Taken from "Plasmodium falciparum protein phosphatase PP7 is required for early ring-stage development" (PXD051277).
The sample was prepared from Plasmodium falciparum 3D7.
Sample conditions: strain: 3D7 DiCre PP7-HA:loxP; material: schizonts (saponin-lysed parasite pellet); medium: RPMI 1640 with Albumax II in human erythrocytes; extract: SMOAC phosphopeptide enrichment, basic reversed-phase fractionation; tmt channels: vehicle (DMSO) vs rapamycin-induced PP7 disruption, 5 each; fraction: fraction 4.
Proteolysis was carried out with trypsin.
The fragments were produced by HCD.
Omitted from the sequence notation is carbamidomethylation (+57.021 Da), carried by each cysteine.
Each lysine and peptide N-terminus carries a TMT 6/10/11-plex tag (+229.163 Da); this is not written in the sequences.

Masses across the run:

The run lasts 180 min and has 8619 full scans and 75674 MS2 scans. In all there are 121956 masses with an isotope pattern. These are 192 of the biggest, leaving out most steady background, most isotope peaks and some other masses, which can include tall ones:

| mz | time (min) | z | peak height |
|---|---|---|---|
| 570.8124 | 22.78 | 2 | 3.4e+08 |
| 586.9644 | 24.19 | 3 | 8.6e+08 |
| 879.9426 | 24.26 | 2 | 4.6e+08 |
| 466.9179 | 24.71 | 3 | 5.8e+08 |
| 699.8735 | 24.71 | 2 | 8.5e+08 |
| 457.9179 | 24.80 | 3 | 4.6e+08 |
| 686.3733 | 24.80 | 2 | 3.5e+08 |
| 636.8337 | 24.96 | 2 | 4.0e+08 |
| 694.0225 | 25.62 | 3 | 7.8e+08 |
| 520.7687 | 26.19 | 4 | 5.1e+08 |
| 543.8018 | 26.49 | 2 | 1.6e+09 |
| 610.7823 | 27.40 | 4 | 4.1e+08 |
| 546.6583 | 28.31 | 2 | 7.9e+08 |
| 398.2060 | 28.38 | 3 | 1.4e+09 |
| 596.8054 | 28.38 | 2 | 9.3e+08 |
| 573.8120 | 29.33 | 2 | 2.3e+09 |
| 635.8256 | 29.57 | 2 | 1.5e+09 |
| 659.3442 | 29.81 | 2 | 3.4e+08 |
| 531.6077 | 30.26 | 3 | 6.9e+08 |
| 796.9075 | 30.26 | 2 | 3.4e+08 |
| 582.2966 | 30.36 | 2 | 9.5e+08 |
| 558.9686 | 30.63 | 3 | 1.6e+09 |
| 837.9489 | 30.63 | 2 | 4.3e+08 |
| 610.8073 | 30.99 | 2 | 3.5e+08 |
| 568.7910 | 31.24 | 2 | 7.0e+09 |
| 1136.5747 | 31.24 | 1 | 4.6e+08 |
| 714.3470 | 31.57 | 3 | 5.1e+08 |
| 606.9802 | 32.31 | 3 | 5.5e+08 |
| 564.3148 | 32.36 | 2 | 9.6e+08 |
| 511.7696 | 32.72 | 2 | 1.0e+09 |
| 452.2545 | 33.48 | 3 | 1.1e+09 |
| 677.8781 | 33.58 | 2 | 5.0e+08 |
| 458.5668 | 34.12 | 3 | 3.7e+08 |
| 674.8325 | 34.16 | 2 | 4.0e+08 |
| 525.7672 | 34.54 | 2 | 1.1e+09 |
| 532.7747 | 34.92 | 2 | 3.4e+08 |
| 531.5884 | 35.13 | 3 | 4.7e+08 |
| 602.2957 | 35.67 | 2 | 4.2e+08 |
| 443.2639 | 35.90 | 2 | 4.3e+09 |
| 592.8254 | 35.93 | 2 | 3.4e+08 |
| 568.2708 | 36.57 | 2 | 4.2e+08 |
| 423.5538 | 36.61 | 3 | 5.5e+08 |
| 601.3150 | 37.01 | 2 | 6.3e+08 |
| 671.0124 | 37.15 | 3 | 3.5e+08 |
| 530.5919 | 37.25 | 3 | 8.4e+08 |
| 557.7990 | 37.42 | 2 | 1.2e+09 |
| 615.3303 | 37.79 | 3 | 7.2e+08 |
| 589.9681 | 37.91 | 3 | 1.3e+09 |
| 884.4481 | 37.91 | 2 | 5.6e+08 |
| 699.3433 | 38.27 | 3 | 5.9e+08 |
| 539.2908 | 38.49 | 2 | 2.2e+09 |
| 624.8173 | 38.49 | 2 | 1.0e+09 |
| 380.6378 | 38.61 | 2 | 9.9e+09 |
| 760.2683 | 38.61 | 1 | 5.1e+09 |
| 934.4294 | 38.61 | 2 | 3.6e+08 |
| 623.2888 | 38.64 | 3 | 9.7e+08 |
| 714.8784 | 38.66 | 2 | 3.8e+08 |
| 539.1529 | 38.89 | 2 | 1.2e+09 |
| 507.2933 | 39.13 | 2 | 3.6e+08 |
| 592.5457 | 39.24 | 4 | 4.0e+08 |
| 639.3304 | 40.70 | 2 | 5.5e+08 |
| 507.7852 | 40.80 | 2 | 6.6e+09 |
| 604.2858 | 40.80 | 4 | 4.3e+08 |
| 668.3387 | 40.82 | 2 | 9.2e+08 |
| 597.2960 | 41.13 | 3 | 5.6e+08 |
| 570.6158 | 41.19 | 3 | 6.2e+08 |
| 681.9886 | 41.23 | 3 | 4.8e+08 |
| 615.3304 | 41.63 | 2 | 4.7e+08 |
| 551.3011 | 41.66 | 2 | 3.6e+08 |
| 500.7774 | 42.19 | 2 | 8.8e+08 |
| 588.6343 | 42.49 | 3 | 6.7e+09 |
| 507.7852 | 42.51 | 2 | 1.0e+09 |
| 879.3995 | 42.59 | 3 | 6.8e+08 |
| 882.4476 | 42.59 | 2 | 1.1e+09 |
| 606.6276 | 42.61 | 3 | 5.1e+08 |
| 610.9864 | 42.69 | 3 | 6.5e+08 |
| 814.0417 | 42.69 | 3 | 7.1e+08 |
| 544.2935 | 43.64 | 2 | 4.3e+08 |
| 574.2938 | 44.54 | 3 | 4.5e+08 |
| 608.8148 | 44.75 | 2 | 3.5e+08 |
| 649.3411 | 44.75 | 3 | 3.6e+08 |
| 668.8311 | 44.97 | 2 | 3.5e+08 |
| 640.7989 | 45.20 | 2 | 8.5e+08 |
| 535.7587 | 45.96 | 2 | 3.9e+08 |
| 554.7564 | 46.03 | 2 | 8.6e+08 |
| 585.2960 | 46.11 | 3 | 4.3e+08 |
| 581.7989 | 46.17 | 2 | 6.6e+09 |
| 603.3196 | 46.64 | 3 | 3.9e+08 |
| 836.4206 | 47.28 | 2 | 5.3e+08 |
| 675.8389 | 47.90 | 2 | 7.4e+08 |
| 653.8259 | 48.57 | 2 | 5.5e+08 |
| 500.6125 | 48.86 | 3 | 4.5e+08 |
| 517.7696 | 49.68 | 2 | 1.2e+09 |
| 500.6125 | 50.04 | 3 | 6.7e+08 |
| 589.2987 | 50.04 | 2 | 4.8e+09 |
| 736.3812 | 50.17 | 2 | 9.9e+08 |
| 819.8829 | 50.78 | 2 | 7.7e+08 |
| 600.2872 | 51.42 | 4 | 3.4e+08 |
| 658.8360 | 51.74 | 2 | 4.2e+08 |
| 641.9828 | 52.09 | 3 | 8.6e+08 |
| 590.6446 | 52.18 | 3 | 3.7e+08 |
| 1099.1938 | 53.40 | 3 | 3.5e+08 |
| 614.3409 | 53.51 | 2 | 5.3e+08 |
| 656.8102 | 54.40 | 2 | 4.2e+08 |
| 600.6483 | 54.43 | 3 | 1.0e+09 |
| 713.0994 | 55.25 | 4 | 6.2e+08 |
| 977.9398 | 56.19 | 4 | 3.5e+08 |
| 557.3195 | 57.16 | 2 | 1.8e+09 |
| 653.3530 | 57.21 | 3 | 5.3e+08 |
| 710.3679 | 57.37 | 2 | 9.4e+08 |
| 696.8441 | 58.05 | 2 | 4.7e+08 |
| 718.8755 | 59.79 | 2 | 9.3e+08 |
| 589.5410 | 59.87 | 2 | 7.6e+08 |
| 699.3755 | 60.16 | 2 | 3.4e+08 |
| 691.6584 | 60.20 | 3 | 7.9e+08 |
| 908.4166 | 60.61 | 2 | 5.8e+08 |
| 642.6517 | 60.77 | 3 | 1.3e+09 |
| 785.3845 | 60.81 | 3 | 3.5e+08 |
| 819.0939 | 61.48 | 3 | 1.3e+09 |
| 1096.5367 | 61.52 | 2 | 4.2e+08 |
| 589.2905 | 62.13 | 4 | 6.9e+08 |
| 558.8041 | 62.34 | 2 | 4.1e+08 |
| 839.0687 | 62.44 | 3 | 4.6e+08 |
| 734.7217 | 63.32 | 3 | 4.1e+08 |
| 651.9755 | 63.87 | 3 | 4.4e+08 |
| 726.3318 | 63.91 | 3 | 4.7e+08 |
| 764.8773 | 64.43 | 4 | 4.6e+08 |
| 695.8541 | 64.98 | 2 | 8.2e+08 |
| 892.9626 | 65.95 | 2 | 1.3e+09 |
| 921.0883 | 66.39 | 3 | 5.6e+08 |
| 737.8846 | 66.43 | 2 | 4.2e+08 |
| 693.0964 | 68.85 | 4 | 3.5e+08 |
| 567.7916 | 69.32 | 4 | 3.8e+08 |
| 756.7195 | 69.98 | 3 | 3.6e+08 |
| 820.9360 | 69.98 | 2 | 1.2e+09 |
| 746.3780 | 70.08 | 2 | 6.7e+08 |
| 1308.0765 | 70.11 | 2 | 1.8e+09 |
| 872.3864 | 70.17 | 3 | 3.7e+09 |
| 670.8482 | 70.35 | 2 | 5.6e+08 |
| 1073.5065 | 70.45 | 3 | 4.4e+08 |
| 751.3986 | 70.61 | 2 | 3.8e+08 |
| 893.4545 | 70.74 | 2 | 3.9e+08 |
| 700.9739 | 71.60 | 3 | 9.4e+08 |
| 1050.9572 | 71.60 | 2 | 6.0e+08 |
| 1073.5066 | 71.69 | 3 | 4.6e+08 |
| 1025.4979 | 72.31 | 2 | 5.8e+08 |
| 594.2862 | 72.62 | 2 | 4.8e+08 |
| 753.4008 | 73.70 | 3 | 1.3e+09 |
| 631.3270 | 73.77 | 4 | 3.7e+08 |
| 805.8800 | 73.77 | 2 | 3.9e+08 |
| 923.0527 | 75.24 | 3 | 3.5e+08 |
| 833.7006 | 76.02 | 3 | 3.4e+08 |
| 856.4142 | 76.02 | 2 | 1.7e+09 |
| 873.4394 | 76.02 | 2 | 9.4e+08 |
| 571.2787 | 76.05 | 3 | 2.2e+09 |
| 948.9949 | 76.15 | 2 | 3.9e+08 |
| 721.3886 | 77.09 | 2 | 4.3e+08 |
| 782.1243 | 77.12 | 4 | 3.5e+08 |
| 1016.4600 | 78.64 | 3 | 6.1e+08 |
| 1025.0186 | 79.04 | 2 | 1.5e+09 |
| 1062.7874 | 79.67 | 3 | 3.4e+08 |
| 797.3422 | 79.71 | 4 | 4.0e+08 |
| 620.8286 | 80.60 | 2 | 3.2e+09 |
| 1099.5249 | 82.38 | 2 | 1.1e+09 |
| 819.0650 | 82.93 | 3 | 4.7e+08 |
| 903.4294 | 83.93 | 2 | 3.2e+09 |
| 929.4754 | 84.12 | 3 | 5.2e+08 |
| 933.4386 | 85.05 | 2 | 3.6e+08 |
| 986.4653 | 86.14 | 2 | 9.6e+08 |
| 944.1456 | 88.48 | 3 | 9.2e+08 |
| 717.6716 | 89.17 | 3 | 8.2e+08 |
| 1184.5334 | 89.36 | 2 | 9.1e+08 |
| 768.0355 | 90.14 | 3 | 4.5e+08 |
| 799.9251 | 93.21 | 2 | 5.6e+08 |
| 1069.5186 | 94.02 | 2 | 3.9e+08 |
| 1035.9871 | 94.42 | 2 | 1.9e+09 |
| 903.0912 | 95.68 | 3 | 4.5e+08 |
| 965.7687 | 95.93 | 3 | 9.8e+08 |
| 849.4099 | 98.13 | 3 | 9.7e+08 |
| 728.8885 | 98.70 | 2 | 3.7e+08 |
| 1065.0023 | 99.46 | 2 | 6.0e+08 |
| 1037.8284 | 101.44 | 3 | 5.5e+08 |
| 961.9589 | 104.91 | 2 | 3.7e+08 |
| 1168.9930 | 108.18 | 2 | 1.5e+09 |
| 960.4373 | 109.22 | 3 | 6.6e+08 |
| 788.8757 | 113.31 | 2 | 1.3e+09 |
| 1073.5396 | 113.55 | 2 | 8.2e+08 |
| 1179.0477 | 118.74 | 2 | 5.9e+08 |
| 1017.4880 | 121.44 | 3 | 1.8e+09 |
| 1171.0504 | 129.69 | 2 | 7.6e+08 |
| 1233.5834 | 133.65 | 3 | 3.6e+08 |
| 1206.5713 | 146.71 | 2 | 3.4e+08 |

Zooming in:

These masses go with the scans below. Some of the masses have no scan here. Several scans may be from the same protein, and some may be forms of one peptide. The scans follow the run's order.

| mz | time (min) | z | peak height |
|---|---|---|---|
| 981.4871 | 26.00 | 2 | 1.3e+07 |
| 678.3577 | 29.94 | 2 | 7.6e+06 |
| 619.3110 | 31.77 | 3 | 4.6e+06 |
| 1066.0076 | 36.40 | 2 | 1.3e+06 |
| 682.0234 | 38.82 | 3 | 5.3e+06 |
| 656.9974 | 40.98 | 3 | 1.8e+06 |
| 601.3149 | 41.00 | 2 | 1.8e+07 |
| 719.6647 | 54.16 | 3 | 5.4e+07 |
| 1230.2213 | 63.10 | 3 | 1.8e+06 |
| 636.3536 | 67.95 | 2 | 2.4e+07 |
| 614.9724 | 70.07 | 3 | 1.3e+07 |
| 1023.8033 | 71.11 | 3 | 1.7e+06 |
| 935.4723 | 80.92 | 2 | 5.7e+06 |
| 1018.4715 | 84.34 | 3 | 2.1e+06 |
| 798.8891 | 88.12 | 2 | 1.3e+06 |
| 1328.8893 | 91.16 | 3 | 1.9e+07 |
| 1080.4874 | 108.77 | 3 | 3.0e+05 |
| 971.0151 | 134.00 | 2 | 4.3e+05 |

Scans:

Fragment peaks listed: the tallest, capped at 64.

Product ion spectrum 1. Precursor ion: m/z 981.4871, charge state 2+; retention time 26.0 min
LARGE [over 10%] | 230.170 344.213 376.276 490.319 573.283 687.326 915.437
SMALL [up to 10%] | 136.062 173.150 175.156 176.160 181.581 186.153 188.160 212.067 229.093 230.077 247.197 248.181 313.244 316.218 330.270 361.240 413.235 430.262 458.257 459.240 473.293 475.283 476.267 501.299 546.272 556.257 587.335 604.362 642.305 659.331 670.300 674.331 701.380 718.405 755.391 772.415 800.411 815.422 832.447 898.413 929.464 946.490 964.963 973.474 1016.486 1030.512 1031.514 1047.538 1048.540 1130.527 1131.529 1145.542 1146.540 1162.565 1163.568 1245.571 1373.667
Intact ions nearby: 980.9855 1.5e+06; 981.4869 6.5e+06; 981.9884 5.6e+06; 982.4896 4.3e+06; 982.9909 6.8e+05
Fragment annotation:
229.093: NN internal
230.077: ND internal
230.170: cleaved tag
316.218: a1
344.213: b1
376.276: y1
430.262: a2
458.257: b2
473.293: y2-NH3
490.319: y2
556.257: b3-NH3
573.283: b3
587.335: y3-NH3
604.362: y3
659.331: a4
670.300: b4-NH3
687.326: b4
701.380: y4-NH3
718.405: y4
772.415: a5
800.411: b5
815.422: y5-NH3
832.447: y5
898.413: b6-NH3
915.437: b6
929.464: y6-NH3
946.490: y6
1016.486: b7
1030.512: y7-NH3
1031.514: y7-NH3 isotope
1047.538: y7
1048.540: y7 isotope
1130.527: b8
1131.529: b8 isotope
1145.542: y8-NH3
1146.540: y8-NH3 isotope
1162.565: y8
1163.568: y8 isotope
Best candidate: NNDNIDTNNNNNK
Estimated confidence: 99%
Protein: Patatin-like phospholipase, putative (PF3D7_1358000, A0A5K1K9G0)

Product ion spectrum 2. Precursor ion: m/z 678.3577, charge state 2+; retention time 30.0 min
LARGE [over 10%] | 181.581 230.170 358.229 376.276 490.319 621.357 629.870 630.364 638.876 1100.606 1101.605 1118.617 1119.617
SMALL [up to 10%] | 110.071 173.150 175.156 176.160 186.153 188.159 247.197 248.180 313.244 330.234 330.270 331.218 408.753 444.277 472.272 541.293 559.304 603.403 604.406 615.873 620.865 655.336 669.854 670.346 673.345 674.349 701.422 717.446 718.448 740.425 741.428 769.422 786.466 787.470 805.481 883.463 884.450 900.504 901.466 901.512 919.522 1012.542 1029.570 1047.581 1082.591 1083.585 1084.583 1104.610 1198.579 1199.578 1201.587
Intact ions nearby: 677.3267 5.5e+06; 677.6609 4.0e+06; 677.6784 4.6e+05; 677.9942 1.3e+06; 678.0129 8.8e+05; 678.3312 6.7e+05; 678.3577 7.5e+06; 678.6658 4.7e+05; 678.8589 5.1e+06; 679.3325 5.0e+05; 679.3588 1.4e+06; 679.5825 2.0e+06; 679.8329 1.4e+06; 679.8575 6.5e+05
Fragment annotation:
230.170: cleaved tag
330.234: a1
358.229: b1
376.276: y1
444.277: a2
472.272: b2
490.319: y2
541.293: b3-H3PO4
603.403: y3
655.336: b4-H3PO4
717.446: y4
786.466: y5-H3PO4
884.450: y5
900.504: y6-H3PO4
Best candidate: QNS[Phospho]NINK
Estimated confidence: 99%
Protein: CNBP protein (cNBP, A0A0H3VB35)

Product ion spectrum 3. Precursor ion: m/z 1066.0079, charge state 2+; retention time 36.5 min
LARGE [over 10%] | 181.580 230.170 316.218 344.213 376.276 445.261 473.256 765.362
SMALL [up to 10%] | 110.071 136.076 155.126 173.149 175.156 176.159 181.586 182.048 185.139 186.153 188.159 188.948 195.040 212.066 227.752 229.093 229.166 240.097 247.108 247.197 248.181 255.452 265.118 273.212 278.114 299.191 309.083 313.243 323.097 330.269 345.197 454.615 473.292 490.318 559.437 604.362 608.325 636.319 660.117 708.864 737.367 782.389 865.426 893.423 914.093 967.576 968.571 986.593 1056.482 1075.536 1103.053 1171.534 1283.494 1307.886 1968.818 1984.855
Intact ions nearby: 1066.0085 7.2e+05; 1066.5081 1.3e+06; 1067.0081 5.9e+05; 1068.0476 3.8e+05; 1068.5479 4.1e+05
Fragment annotation:
136.076: imm. Y
230.170: cleaved tag
316.218: a1
344.213: b1
376.276: y1
445.261: a2
473.256: b2
473.292: y2-NH3
490.318: y2
604.362: y3
608.325: a3
636.319: b3
737.367: a4
765.362: b4
865.426: a5
893.423: b5
1056.482: b6
1075.536: y7
Best candidate: NEYEQYNNNENNK
Estimated confidence: 99%
Protein: CNBP protein (cNBP, A0A0H3VB35)

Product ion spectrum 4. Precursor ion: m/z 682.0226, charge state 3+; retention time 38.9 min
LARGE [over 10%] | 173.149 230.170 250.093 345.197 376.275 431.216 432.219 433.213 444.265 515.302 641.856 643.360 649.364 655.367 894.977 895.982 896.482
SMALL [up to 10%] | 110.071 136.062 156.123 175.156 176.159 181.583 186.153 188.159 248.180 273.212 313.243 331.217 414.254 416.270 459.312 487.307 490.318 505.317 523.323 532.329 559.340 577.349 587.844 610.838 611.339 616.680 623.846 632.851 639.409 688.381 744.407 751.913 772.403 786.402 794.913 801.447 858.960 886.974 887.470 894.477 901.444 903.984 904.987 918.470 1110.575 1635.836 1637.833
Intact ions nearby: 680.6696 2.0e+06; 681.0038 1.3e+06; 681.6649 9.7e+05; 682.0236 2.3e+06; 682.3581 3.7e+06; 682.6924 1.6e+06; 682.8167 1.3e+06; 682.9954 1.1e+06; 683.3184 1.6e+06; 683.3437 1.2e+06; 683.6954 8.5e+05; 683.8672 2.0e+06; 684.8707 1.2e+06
Fragment annotation:
230.170: cleaved tag
345.197: b1
376.275: y1
416.270: a2
444.265: b2
487.307: a3
490.318: y2
515.302: b3
523.323: y5-H3PO4^2+
559.340: y3-H3PO4
587.844: y6-H3PO4^2+
643.360: b4
649.364: p-H3PO4^3+
688.381: y4-H3PO4
744.407: a5
751.913: y9-H3PO4^2+
772.403: b5
801.447: y10-H3PO4^2+
901.444: b6
Best candidate: DVAQEEKES[Phospho]NK
Estimated confidence: 99%
Protein: Ubiquitin domain-containing protein DSK2, putative (PF3D7_1113400, Q8IIM8)

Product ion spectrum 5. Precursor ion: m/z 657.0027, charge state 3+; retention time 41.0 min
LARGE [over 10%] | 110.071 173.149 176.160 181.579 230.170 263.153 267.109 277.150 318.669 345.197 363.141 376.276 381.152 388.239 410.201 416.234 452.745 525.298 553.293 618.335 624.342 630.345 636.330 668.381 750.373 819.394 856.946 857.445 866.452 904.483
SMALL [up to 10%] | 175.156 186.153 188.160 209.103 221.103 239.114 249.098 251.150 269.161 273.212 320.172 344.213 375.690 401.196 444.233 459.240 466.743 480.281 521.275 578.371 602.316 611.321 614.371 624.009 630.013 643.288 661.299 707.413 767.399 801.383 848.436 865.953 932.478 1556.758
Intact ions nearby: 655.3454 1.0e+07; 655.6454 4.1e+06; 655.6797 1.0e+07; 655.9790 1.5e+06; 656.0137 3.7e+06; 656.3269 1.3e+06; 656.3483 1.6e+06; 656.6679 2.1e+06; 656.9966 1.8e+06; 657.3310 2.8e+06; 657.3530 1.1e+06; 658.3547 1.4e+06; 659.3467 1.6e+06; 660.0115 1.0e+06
Fragment annotation: nothing assigned
Best candidate: not identified

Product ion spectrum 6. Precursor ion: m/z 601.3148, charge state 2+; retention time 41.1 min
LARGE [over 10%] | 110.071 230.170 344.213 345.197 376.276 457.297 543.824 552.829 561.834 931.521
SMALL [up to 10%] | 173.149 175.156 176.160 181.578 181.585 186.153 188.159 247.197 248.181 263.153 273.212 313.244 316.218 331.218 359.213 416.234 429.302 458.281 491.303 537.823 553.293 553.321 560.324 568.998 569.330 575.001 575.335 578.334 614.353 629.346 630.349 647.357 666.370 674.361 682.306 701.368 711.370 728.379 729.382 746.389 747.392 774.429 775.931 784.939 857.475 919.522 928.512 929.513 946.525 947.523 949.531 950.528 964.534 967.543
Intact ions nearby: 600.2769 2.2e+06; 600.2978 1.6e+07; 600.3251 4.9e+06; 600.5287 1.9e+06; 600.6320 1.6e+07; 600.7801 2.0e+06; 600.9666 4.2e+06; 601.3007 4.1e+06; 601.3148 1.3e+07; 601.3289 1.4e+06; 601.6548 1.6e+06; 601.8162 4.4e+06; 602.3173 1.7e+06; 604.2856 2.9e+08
Fragment annotation:
230.170: cleaved tag
316.218: a2
344.213: b2
376.276: y1
429.302: a3
457.297: b3
491.303: y2
560.324: y3-H2O
578.334: y3
647.357: y4-H3PO4
728.379: b6-H3PO4
Best candidate: GGLS[Phospho]SDK
Estimated confidence: 80%
Close rivals: GGLSS[Phospho]DK, 15%
The fragments leave the site open.
Protein: Erythrocyte membrane protein 1 (var, A0A191VZB3)

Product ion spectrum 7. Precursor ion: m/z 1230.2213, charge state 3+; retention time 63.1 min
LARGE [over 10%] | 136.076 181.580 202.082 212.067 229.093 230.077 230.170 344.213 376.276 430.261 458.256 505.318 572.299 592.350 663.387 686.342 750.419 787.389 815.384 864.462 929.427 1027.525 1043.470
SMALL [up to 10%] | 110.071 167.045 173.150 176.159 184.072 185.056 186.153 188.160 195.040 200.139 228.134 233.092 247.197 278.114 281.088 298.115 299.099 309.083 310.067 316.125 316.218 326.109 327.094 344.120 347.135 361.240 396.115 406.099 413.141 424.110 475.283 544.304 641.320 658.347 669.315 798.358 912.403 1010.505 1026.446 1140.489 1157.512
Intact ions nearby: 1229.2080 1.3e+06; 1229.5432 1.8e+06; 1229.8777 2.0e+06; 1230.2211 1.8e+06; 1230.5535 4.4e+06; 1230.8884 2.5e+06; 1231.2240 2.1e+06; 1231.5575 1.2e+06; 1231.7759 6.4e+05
Fragment annotation:
136.076: imm. Y
184.072: NS-H2O internal
200.139: NI-CO internal
202.082: NS internal
228.134: NI internal
229.093: NN internal
230.077: ND internal
230.170: cleaved tag
278.114: YN internal
298.115: NSN-H2O internal
316.125: NSN internal
316.218: a1
344.120: NND internal
344.213: b1
376.276: y1
430.261: a2
458.256: b2
505.318: y2
544.304: a3
572.299: b3
592.350: y3
658.347: a4
663.387: y4
669.315: b4-NH3
686.342: b4
750.419: y5
787.389: a5
798.358: b5-NH3
815.384: b5
864.462: y6
912.403: b6-NH3
929.427: b6
1010.505: y7-NH3
1026.446: b7-NH3
1027.525: y7
1043.470: b7
1140.489: b8-NH3
1157.512: b8
Best candidate: NNNNENNNNDNNDNIYNSNNIYNSASEK
Estimated confidence: 99%
Protein: Ferlin-like protein, putative (PF3D7_0806300, C0H4S2)

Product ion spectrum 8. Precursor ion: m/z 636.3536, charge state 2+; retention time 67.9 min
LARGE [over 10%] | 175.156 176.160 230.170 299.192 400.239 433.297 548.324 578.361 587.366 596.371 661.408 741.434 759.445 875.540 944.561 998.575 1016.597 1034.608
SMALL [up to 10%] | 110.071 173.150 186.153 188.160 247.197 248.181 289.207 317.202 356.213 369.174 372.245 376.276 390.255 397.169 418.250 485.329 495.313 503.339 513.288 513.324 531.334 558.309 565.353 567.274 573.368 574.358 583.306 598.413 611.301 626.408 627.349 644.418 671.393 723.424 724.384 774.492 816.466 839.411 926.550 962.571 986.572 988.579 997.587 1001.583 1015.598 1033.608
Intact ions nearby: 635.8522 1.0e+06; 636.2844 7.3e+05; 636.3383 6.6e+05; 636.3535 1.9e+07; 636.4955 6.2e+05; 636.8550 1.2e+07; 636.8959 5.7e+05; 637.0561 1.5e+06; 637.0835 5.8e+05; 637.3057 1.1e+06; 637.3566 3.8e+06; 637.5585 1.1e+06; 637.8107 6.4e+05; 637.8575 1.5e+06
Fragment annotation:
230.170: cleaved tag
369.174: a1
376.276: y1
397.169: b1
400.239: b2-H3PO4
433.297: y2
513.324: b3-H3PO4
548.324: y3
583.306: a3
587.366: p-H3PO4^2+
611.301: b3
626.408: b4-H3PO4
627.349: p-H2O^2+
661.408: y4
724.384: b4
741.434: b5-H3PO4
774.492: y5
839.411: b5
875.540: y6
Best candidate: S[Phospho]TIIDGK
Estimated confidence: 98%
Protein: Ferlin-like protein, putative (PF3D7_0806300, C0H4S2)

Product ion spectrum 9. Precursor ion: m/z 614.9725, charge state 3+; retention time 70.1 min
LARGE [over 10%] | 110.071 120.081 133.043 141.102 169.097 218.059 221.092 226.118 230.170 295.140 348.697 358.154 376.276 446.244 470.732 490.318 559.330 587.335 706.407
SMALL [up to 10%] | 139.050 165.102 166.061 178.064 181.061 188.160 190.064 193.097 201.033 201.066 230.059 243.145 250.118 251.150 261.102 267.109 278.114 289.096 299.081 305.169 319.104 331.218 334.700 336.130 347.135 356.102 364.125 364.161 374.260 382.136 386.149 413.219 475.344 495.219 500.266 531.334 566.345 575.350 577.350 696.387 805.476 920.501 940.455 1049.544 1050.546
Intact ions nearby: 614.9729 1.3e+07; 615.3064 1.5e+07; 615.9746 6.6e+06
Fragment annotation:
110.071: imm. H
120.081: imm. F
230.170: cleaved tag
251.150: IH internal
267.109: HE internal
331.218: b1
348.697: b4^2+
364.125: HED-H2O internal
376.276: y1
382.136: HED internal
413.219: b5^2+
446.244: b2
470.732: b6^2+
490.318: y2
495.219: DIHE internal
531.334: a3
559.330: b3
696.387: b4
706.407: y4-H3PO4
805.476: y5-H3PO4
920.501: y6-H3PO4
940.455: b6
1049.544: y7-H3PO4
1050.546: y7-H3PO4 isotope
Best candidate: TDIHEDVFS[Phospho]NK
Estimated confidence: 99%
Protein: Ferlin-like protein, putative (PF3D7_0806300, C0H4S2)

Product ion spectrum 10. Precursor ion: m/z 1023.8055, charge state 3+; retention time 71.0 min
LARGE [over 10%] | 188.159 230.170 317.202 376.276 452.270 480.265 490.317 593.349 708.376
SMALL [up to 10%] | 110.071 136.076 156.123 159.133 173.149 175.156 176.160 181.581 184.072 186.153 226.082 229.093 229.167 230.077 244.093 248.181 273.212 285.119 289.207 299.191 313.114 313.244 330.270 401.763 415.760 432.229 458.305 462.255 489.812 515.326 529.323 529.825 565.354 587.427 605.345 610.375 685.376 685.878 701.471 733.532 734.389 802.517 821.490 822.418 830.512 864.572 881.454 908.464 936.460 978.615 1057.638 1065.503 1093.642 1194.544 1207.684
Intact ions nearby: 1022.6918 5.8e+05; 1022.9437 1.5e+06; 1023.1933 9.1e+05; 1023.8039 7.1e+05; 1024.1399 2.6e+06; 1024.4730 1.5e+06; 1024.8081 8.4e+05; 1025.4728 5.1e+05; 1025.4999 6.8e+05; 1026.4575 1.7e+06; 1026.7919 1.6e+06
Fragment annotation:
230.170: cleaved tag
376.276: y1
415.760: b3^2+
432.229: y5-H2O^2+
490.317: y2
529.323: b5^2+
529.825: b5^2+ isotope
587.427: b1
605.345: y3
701.471: b2
708.376: b8-H2O^2+
734.389: y4
802.517: a3
830.512: b3
881.454: y5
1057.638: b5
Best candidate: KNEINM[Oxidation]NDQDS[Phospho]DETFEDNK
Estimated confidence: 65%
Close rivals: KNEINM[Oxidation]NDQDSDET[Phospho]FEDNK, 30%
The fragments leave the site open.
Protein: Uncharacterized protein (PF3D7_0820300, Q8IB38)

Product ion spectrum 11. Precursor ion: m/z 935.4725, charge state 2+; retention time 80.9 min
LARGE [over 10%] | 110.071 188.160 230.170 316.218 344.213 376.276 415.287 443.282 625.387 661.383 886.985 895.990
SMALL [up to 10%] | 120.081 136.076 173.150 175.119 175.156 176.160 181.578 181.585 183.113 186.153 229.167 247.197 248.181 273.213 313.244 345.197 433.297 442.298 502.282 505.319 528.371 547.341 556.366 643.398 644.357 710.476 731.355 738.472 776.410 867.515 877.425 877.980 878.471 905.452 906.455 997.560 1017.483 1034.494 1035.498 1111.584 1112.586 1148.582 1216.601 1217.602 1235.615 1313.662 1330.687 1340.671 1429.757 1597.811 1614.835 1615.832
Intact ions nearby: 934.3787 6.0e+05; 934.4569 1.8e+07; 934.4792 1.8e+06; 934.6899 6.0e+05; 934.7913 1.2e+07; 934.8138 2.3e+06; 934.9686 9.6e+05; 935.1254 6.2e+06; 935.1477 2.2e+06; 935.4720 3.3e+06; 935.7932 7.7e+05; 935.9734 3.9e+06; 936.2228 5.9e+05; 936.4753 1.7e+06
Fragment annotation:
230.170: cleaved tag
316.218: a1
344.213: b1
376.276: y1
415.287: a2
433.297: y2
443.282: b2
528.371: a3
547.341: y3
556.366: b3
625.387: b4-H3PO4
644.357: y4-NH3
661.383: y4
738.472: b5-H3PO4
776.410: y5
867.515: b6-H3PO4
905.452: y6
1034.494: y7
1035.498: y7 isotope
1111.584: b8-H3PO4
1216.601: y9-H3PO4
Best candidate: NVIS[Phospho]IEEDNNGK
Estimated confidence: 99%
Protein: CNBP protein (cNBP, A0A0H3VB35)

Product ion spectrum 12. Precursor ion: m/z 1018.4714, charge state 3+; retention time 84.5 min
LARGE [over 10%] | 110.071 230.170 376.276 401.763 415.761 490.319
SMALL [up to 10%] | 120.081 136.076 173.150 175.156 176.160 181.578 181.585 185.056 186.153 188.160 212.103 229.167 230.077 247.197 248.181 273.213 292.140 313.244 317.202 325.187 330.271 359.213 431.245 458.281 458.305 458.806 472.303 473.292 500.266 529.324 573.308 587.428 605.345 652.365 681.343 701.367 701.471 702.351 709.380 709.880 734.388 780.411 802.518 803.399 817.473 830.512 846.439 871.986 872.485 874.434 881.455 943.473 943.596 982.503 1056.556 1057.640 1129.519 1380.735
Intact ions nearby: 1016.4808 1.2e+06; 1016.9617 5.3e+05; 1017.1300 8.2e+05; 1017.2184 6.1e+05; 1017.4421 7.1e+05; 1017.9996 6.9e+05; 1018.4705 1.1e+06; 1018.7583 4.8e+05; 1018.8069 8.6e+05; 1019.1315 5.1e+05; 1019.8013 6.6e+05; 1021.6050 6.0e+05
Fragment annotation:
120.081: imm. F
230.170: cleaved tag
376.276: y1
415.761: b3^2+
472.303: b4^2+
473.292: y2-NH3
490.319: y2
529.324: b5^2+
587.428: b1
605.345: y3
701.471: b2
709.380: b8^2+
709.880: b8^2+ isotope
734.388: y4
802.518: a3
830.512: b3
881.455: y5
943.596: b4
982.503: y6
1057.640: b5
Best candidate: KNEINMNDQDS[Phospho]DETFEDNK
Estimated confidence: 90%
Close rivals: KNEINMNDQDSDET[Phospho]FEDNK, 10%
The fragments leave the site open.
Protein: Uncharacterized protein (PF3D7_0820300, Q8IB38)

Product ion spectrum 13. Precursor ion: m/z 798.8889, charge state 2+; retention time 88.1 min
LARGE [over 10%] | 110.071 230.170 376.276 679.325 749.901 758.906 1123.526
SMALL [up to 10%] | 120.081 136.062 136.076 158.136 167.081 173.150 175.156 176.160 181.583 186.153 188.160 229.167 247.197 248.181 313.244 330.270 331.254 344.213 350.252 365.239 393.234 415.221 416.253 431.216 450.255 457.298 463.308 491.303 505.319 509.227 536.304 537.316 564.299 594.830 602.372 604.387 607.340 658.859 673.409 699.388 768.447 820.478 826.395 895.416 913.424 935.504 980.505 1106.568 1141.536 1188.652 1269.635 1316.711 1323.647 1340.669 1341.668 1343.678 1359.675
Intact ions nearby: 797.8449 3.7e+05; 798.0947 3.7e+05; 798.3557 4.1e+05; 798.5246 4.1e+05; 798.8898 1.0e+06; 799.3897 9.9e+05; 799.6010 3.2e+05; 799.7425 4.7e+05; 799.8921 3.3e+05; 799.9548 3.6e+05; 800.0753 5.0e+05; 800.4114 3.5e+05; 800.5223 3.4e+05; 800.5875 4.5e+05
Fragment annotation:
120.081: imm. F
136.076: imm. Y
230.170: cleaved tag
365.239: a1
376.276: y1
393.234: b1
450.255: b2
491.303: y2
536.304: a3
564.299: b3
604.387: y3
673.409: y4-H3PO4
679.325: b4
749.901: p-H3PO4^2+
820.478: y5-H3PO4
826.395: b5
895.416: b6-H3PO4
935.504: y6-H3PO4
1106.568: y8-H3PO4
1123.526: b8-H3PO4
Best candidate: YGNDFS[Phospho]LDK
Estimated confidence: 99%
Protein: Uncharacterized protein (PF3D7_1344900, A0A5K1K8J8)

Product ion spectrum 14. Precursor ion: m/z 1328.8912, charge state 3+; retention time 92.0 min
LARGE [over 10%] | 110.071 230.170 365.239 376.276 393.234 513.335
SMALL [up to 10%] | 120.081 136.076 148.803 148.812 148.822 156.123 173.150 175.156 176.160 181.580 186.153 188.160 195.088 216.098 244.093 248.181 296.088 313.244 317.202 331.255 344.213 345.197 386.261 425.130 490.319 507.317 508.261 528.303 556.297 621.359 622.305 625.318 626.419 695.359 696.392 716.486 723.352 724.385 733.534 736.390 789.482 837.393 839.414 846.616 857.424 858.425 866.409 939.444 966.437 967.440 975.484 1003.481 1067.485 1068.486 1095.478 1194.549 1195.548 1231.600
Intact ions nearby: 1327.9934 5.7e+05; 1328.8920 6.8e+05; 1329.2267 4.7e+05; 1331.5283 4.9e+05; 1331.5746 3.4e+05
Fragment annotation: nothing assigned
Best candidate: no confident match

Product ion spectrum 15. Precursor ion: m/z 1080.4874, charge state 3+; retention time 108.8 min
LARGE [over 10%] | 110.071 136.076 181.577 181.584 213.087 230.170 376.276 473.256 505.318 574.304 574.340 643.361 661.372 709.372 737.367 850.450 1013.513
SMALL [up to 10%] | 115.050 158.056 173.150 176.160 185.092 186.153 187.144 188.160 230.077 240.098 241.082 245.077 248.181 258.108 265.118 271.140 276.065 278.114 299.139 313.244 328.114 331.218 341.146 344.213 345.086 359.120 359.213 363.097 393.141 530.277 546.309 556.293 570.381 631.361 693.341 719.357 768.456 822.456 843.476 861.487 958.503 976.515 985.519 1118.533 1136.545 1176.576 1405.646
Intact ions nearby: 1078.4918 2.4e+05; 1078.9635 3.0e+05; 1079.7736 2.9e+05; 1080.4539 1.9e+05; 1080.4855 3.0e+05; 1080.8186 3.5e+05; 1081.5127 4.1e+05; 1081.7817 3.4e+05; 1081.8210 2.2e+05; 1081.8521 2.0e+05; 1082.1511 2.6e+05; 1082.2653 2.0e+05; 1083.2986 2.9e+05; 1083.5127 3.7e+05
Fragment annotation:
136.076: imm. Y
230.077: ND internal
230.170: cleaved tag
240.098: EQ-H2O internal
245.077: DE internal
258.108: EQ internal
265.118: TY internal
276.065: CD internal
278.114: YN internal
331.218: a1
345.086: CDS-H2O internal
359.120: NDE internal
359.213: b1
363.097: CDS internal
376.276: y1
393.141: YND internal
473.256: b2
505.318: y2
546.309: a3
556.293: b3-H2O
574.304: b3
574.340: y3-H3PO4
661.372: y4-H3PO4
709.372: a4
719.357: b4-H2O
737.367: b4
822.456: a5
850.450: b5
861.487: y6-H3PO4
976.515: y7-H3PO4
985.519: a6
1013.513: b6
1136.545: y8-H3PO4
1176.576: b7
1405.646: b9
Best candidate: ENTYIYYNDEQETLCDSISS[Phospho]EK
Estimated confidence: 75%
Close rivals: ENTYIYYNDEQETLCDSIS[Phospho]SEK, 20%
The fragments leave the site open.
Protein: Ferlin-like protein, putative (PF3D7_0806300, C0H4S2)

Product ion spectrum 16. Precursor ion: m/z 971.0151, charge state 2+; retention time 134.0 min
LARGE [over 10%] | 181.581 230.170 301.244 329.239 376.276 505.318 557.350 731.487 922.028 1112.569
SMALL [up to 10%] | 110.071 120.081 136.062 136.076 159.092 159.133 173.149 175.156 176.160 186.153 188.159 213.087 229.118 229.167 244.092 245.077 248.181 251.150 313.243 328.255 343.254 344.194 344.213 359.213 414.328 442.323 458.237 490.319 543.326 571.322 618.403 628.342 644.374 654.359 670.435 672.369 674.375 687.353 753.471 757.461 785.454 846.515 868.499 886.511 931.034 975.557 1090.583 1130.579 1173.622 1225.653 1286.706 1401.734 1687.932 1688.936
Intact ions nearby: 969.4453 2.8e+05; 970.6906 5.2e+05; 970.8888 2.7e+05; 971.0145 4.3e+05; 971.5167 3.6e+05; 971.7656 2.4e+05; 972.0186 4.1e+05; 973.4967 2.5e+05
Fragment annotation:
229.118: LD internal
230.170: cleaved tag
245.077: DE internal
301.244: a1
329.239: b1
376.276: y1
414.328: a2
442.323: b2
505.318: y2
557.350: b3
618.403: y3
670.435: b4
731.487: y4
753.471: b5-H3PO4
846.515: y5
868.499: b6-H3PO4
922.028: p-H3PO4^2+
975.557: y6
1090.583: y7
1112.569: b8-H3PO4
1173.622: y8-H3PO4
1225.653: b9-H3PO4
1286.706: y9-H3PO4
1401.734: y10-H3PO4
Best candidate: VLDIT[Phospho]DEDILEK
Estimated confidence: 99%
Protein: 60S acidic ribosomal protein P0 (PF3D7_1130200, Q8II61)

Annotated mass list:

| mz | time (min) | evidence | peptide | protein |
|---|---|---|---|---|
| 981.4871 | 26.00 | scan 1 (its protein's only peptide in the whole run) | NNDNIDTNNNNNK | Patatin-like phospholipase, putative (A0A5K1K9G0) (rests on one peptide) |
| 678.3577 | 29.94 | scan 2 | QNS[Phospho]NINK | cNBP |
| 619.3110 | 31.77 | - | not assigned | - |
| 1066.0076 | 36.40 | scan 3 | NEYEQYNNNENNK | cNBP |
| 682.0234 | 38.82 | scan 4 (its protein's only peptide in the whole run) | DVAQEEKES[Phospho]NK | Ubiquitin domain-containing protein DSK2, putative (Q8IIM8) (rests on one peptide) |
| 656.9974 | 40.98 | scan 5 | not assigned | - |
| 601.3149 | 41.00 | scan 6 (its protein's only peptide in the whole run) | GGLS[Phospho]SDK (site uncertain) | var (rests on one peptide) |
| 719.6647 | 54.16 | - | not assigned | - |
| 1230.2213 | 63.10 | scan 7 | NNNNENNNNDNNDNIYNSNNIYNSASEK | Ferlin-like protein, putative (C0H4S2) |
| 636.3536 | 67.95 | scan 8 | S[Phospho]TIIDGK | Ferlin-like protein, putative (C0H4S2) |
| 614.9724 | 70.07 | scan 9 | TDIHEDVFS[Phospho]NK | Ferlin-like protein, putative (C0H4S2) |
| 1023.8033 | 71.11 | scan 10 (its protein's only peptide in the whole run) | KNEINM[Oxidation]NDQDS[Phospho]DETFEDNK (site uncertain) | Uncharacterized protein (Q8IB38) (rests on one peptide) |
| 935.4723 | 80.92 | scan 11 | NVIS[Phospho]IEEDNNGK | cNBP |
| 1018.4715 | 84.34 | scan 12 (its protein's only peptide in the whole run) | KNEINMNDQDS[Phospho]DETFEDNK (site uncertain) | Uncharacterized protein (Q8IB38) (rests on one peptide) |
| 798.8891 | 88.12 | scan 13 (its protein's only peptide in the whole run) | YGNDFS[Phospho]LDK | Uncharacterized protein (A0A5K1K8J8) (rests on one peptide) |
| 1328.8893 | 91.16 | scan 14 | not assigned | - |
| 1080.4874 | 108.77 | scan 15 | ENTYIYYNDEQETLCDSISS[Phospho]EK (site uncertain) | Ferlin-like protein, putative (C0H4S2) |
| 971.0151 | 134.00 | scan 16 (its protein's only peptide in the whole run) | VLDIT[Phospho]DEDILEK | 60S acidic ribosomal protein P0 (Q8II61) (rests on one peptide) |

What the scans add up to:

- Scans 2, 3 and 11: 3 peptides of CNBP protein (cNBP, A0A0H3VB35). These scans cover residues 9-21, 127-133 and 174-185 of its 191 residues.
- Scans 7, 8, 9 and 15: 4 peptides of Ferlin-like protein, putative (PF3D7_0806300, C0H4S2). These scans cover residues 156-166, 441-468, 1178-1199 and 1221-1227 of its 1704 residues.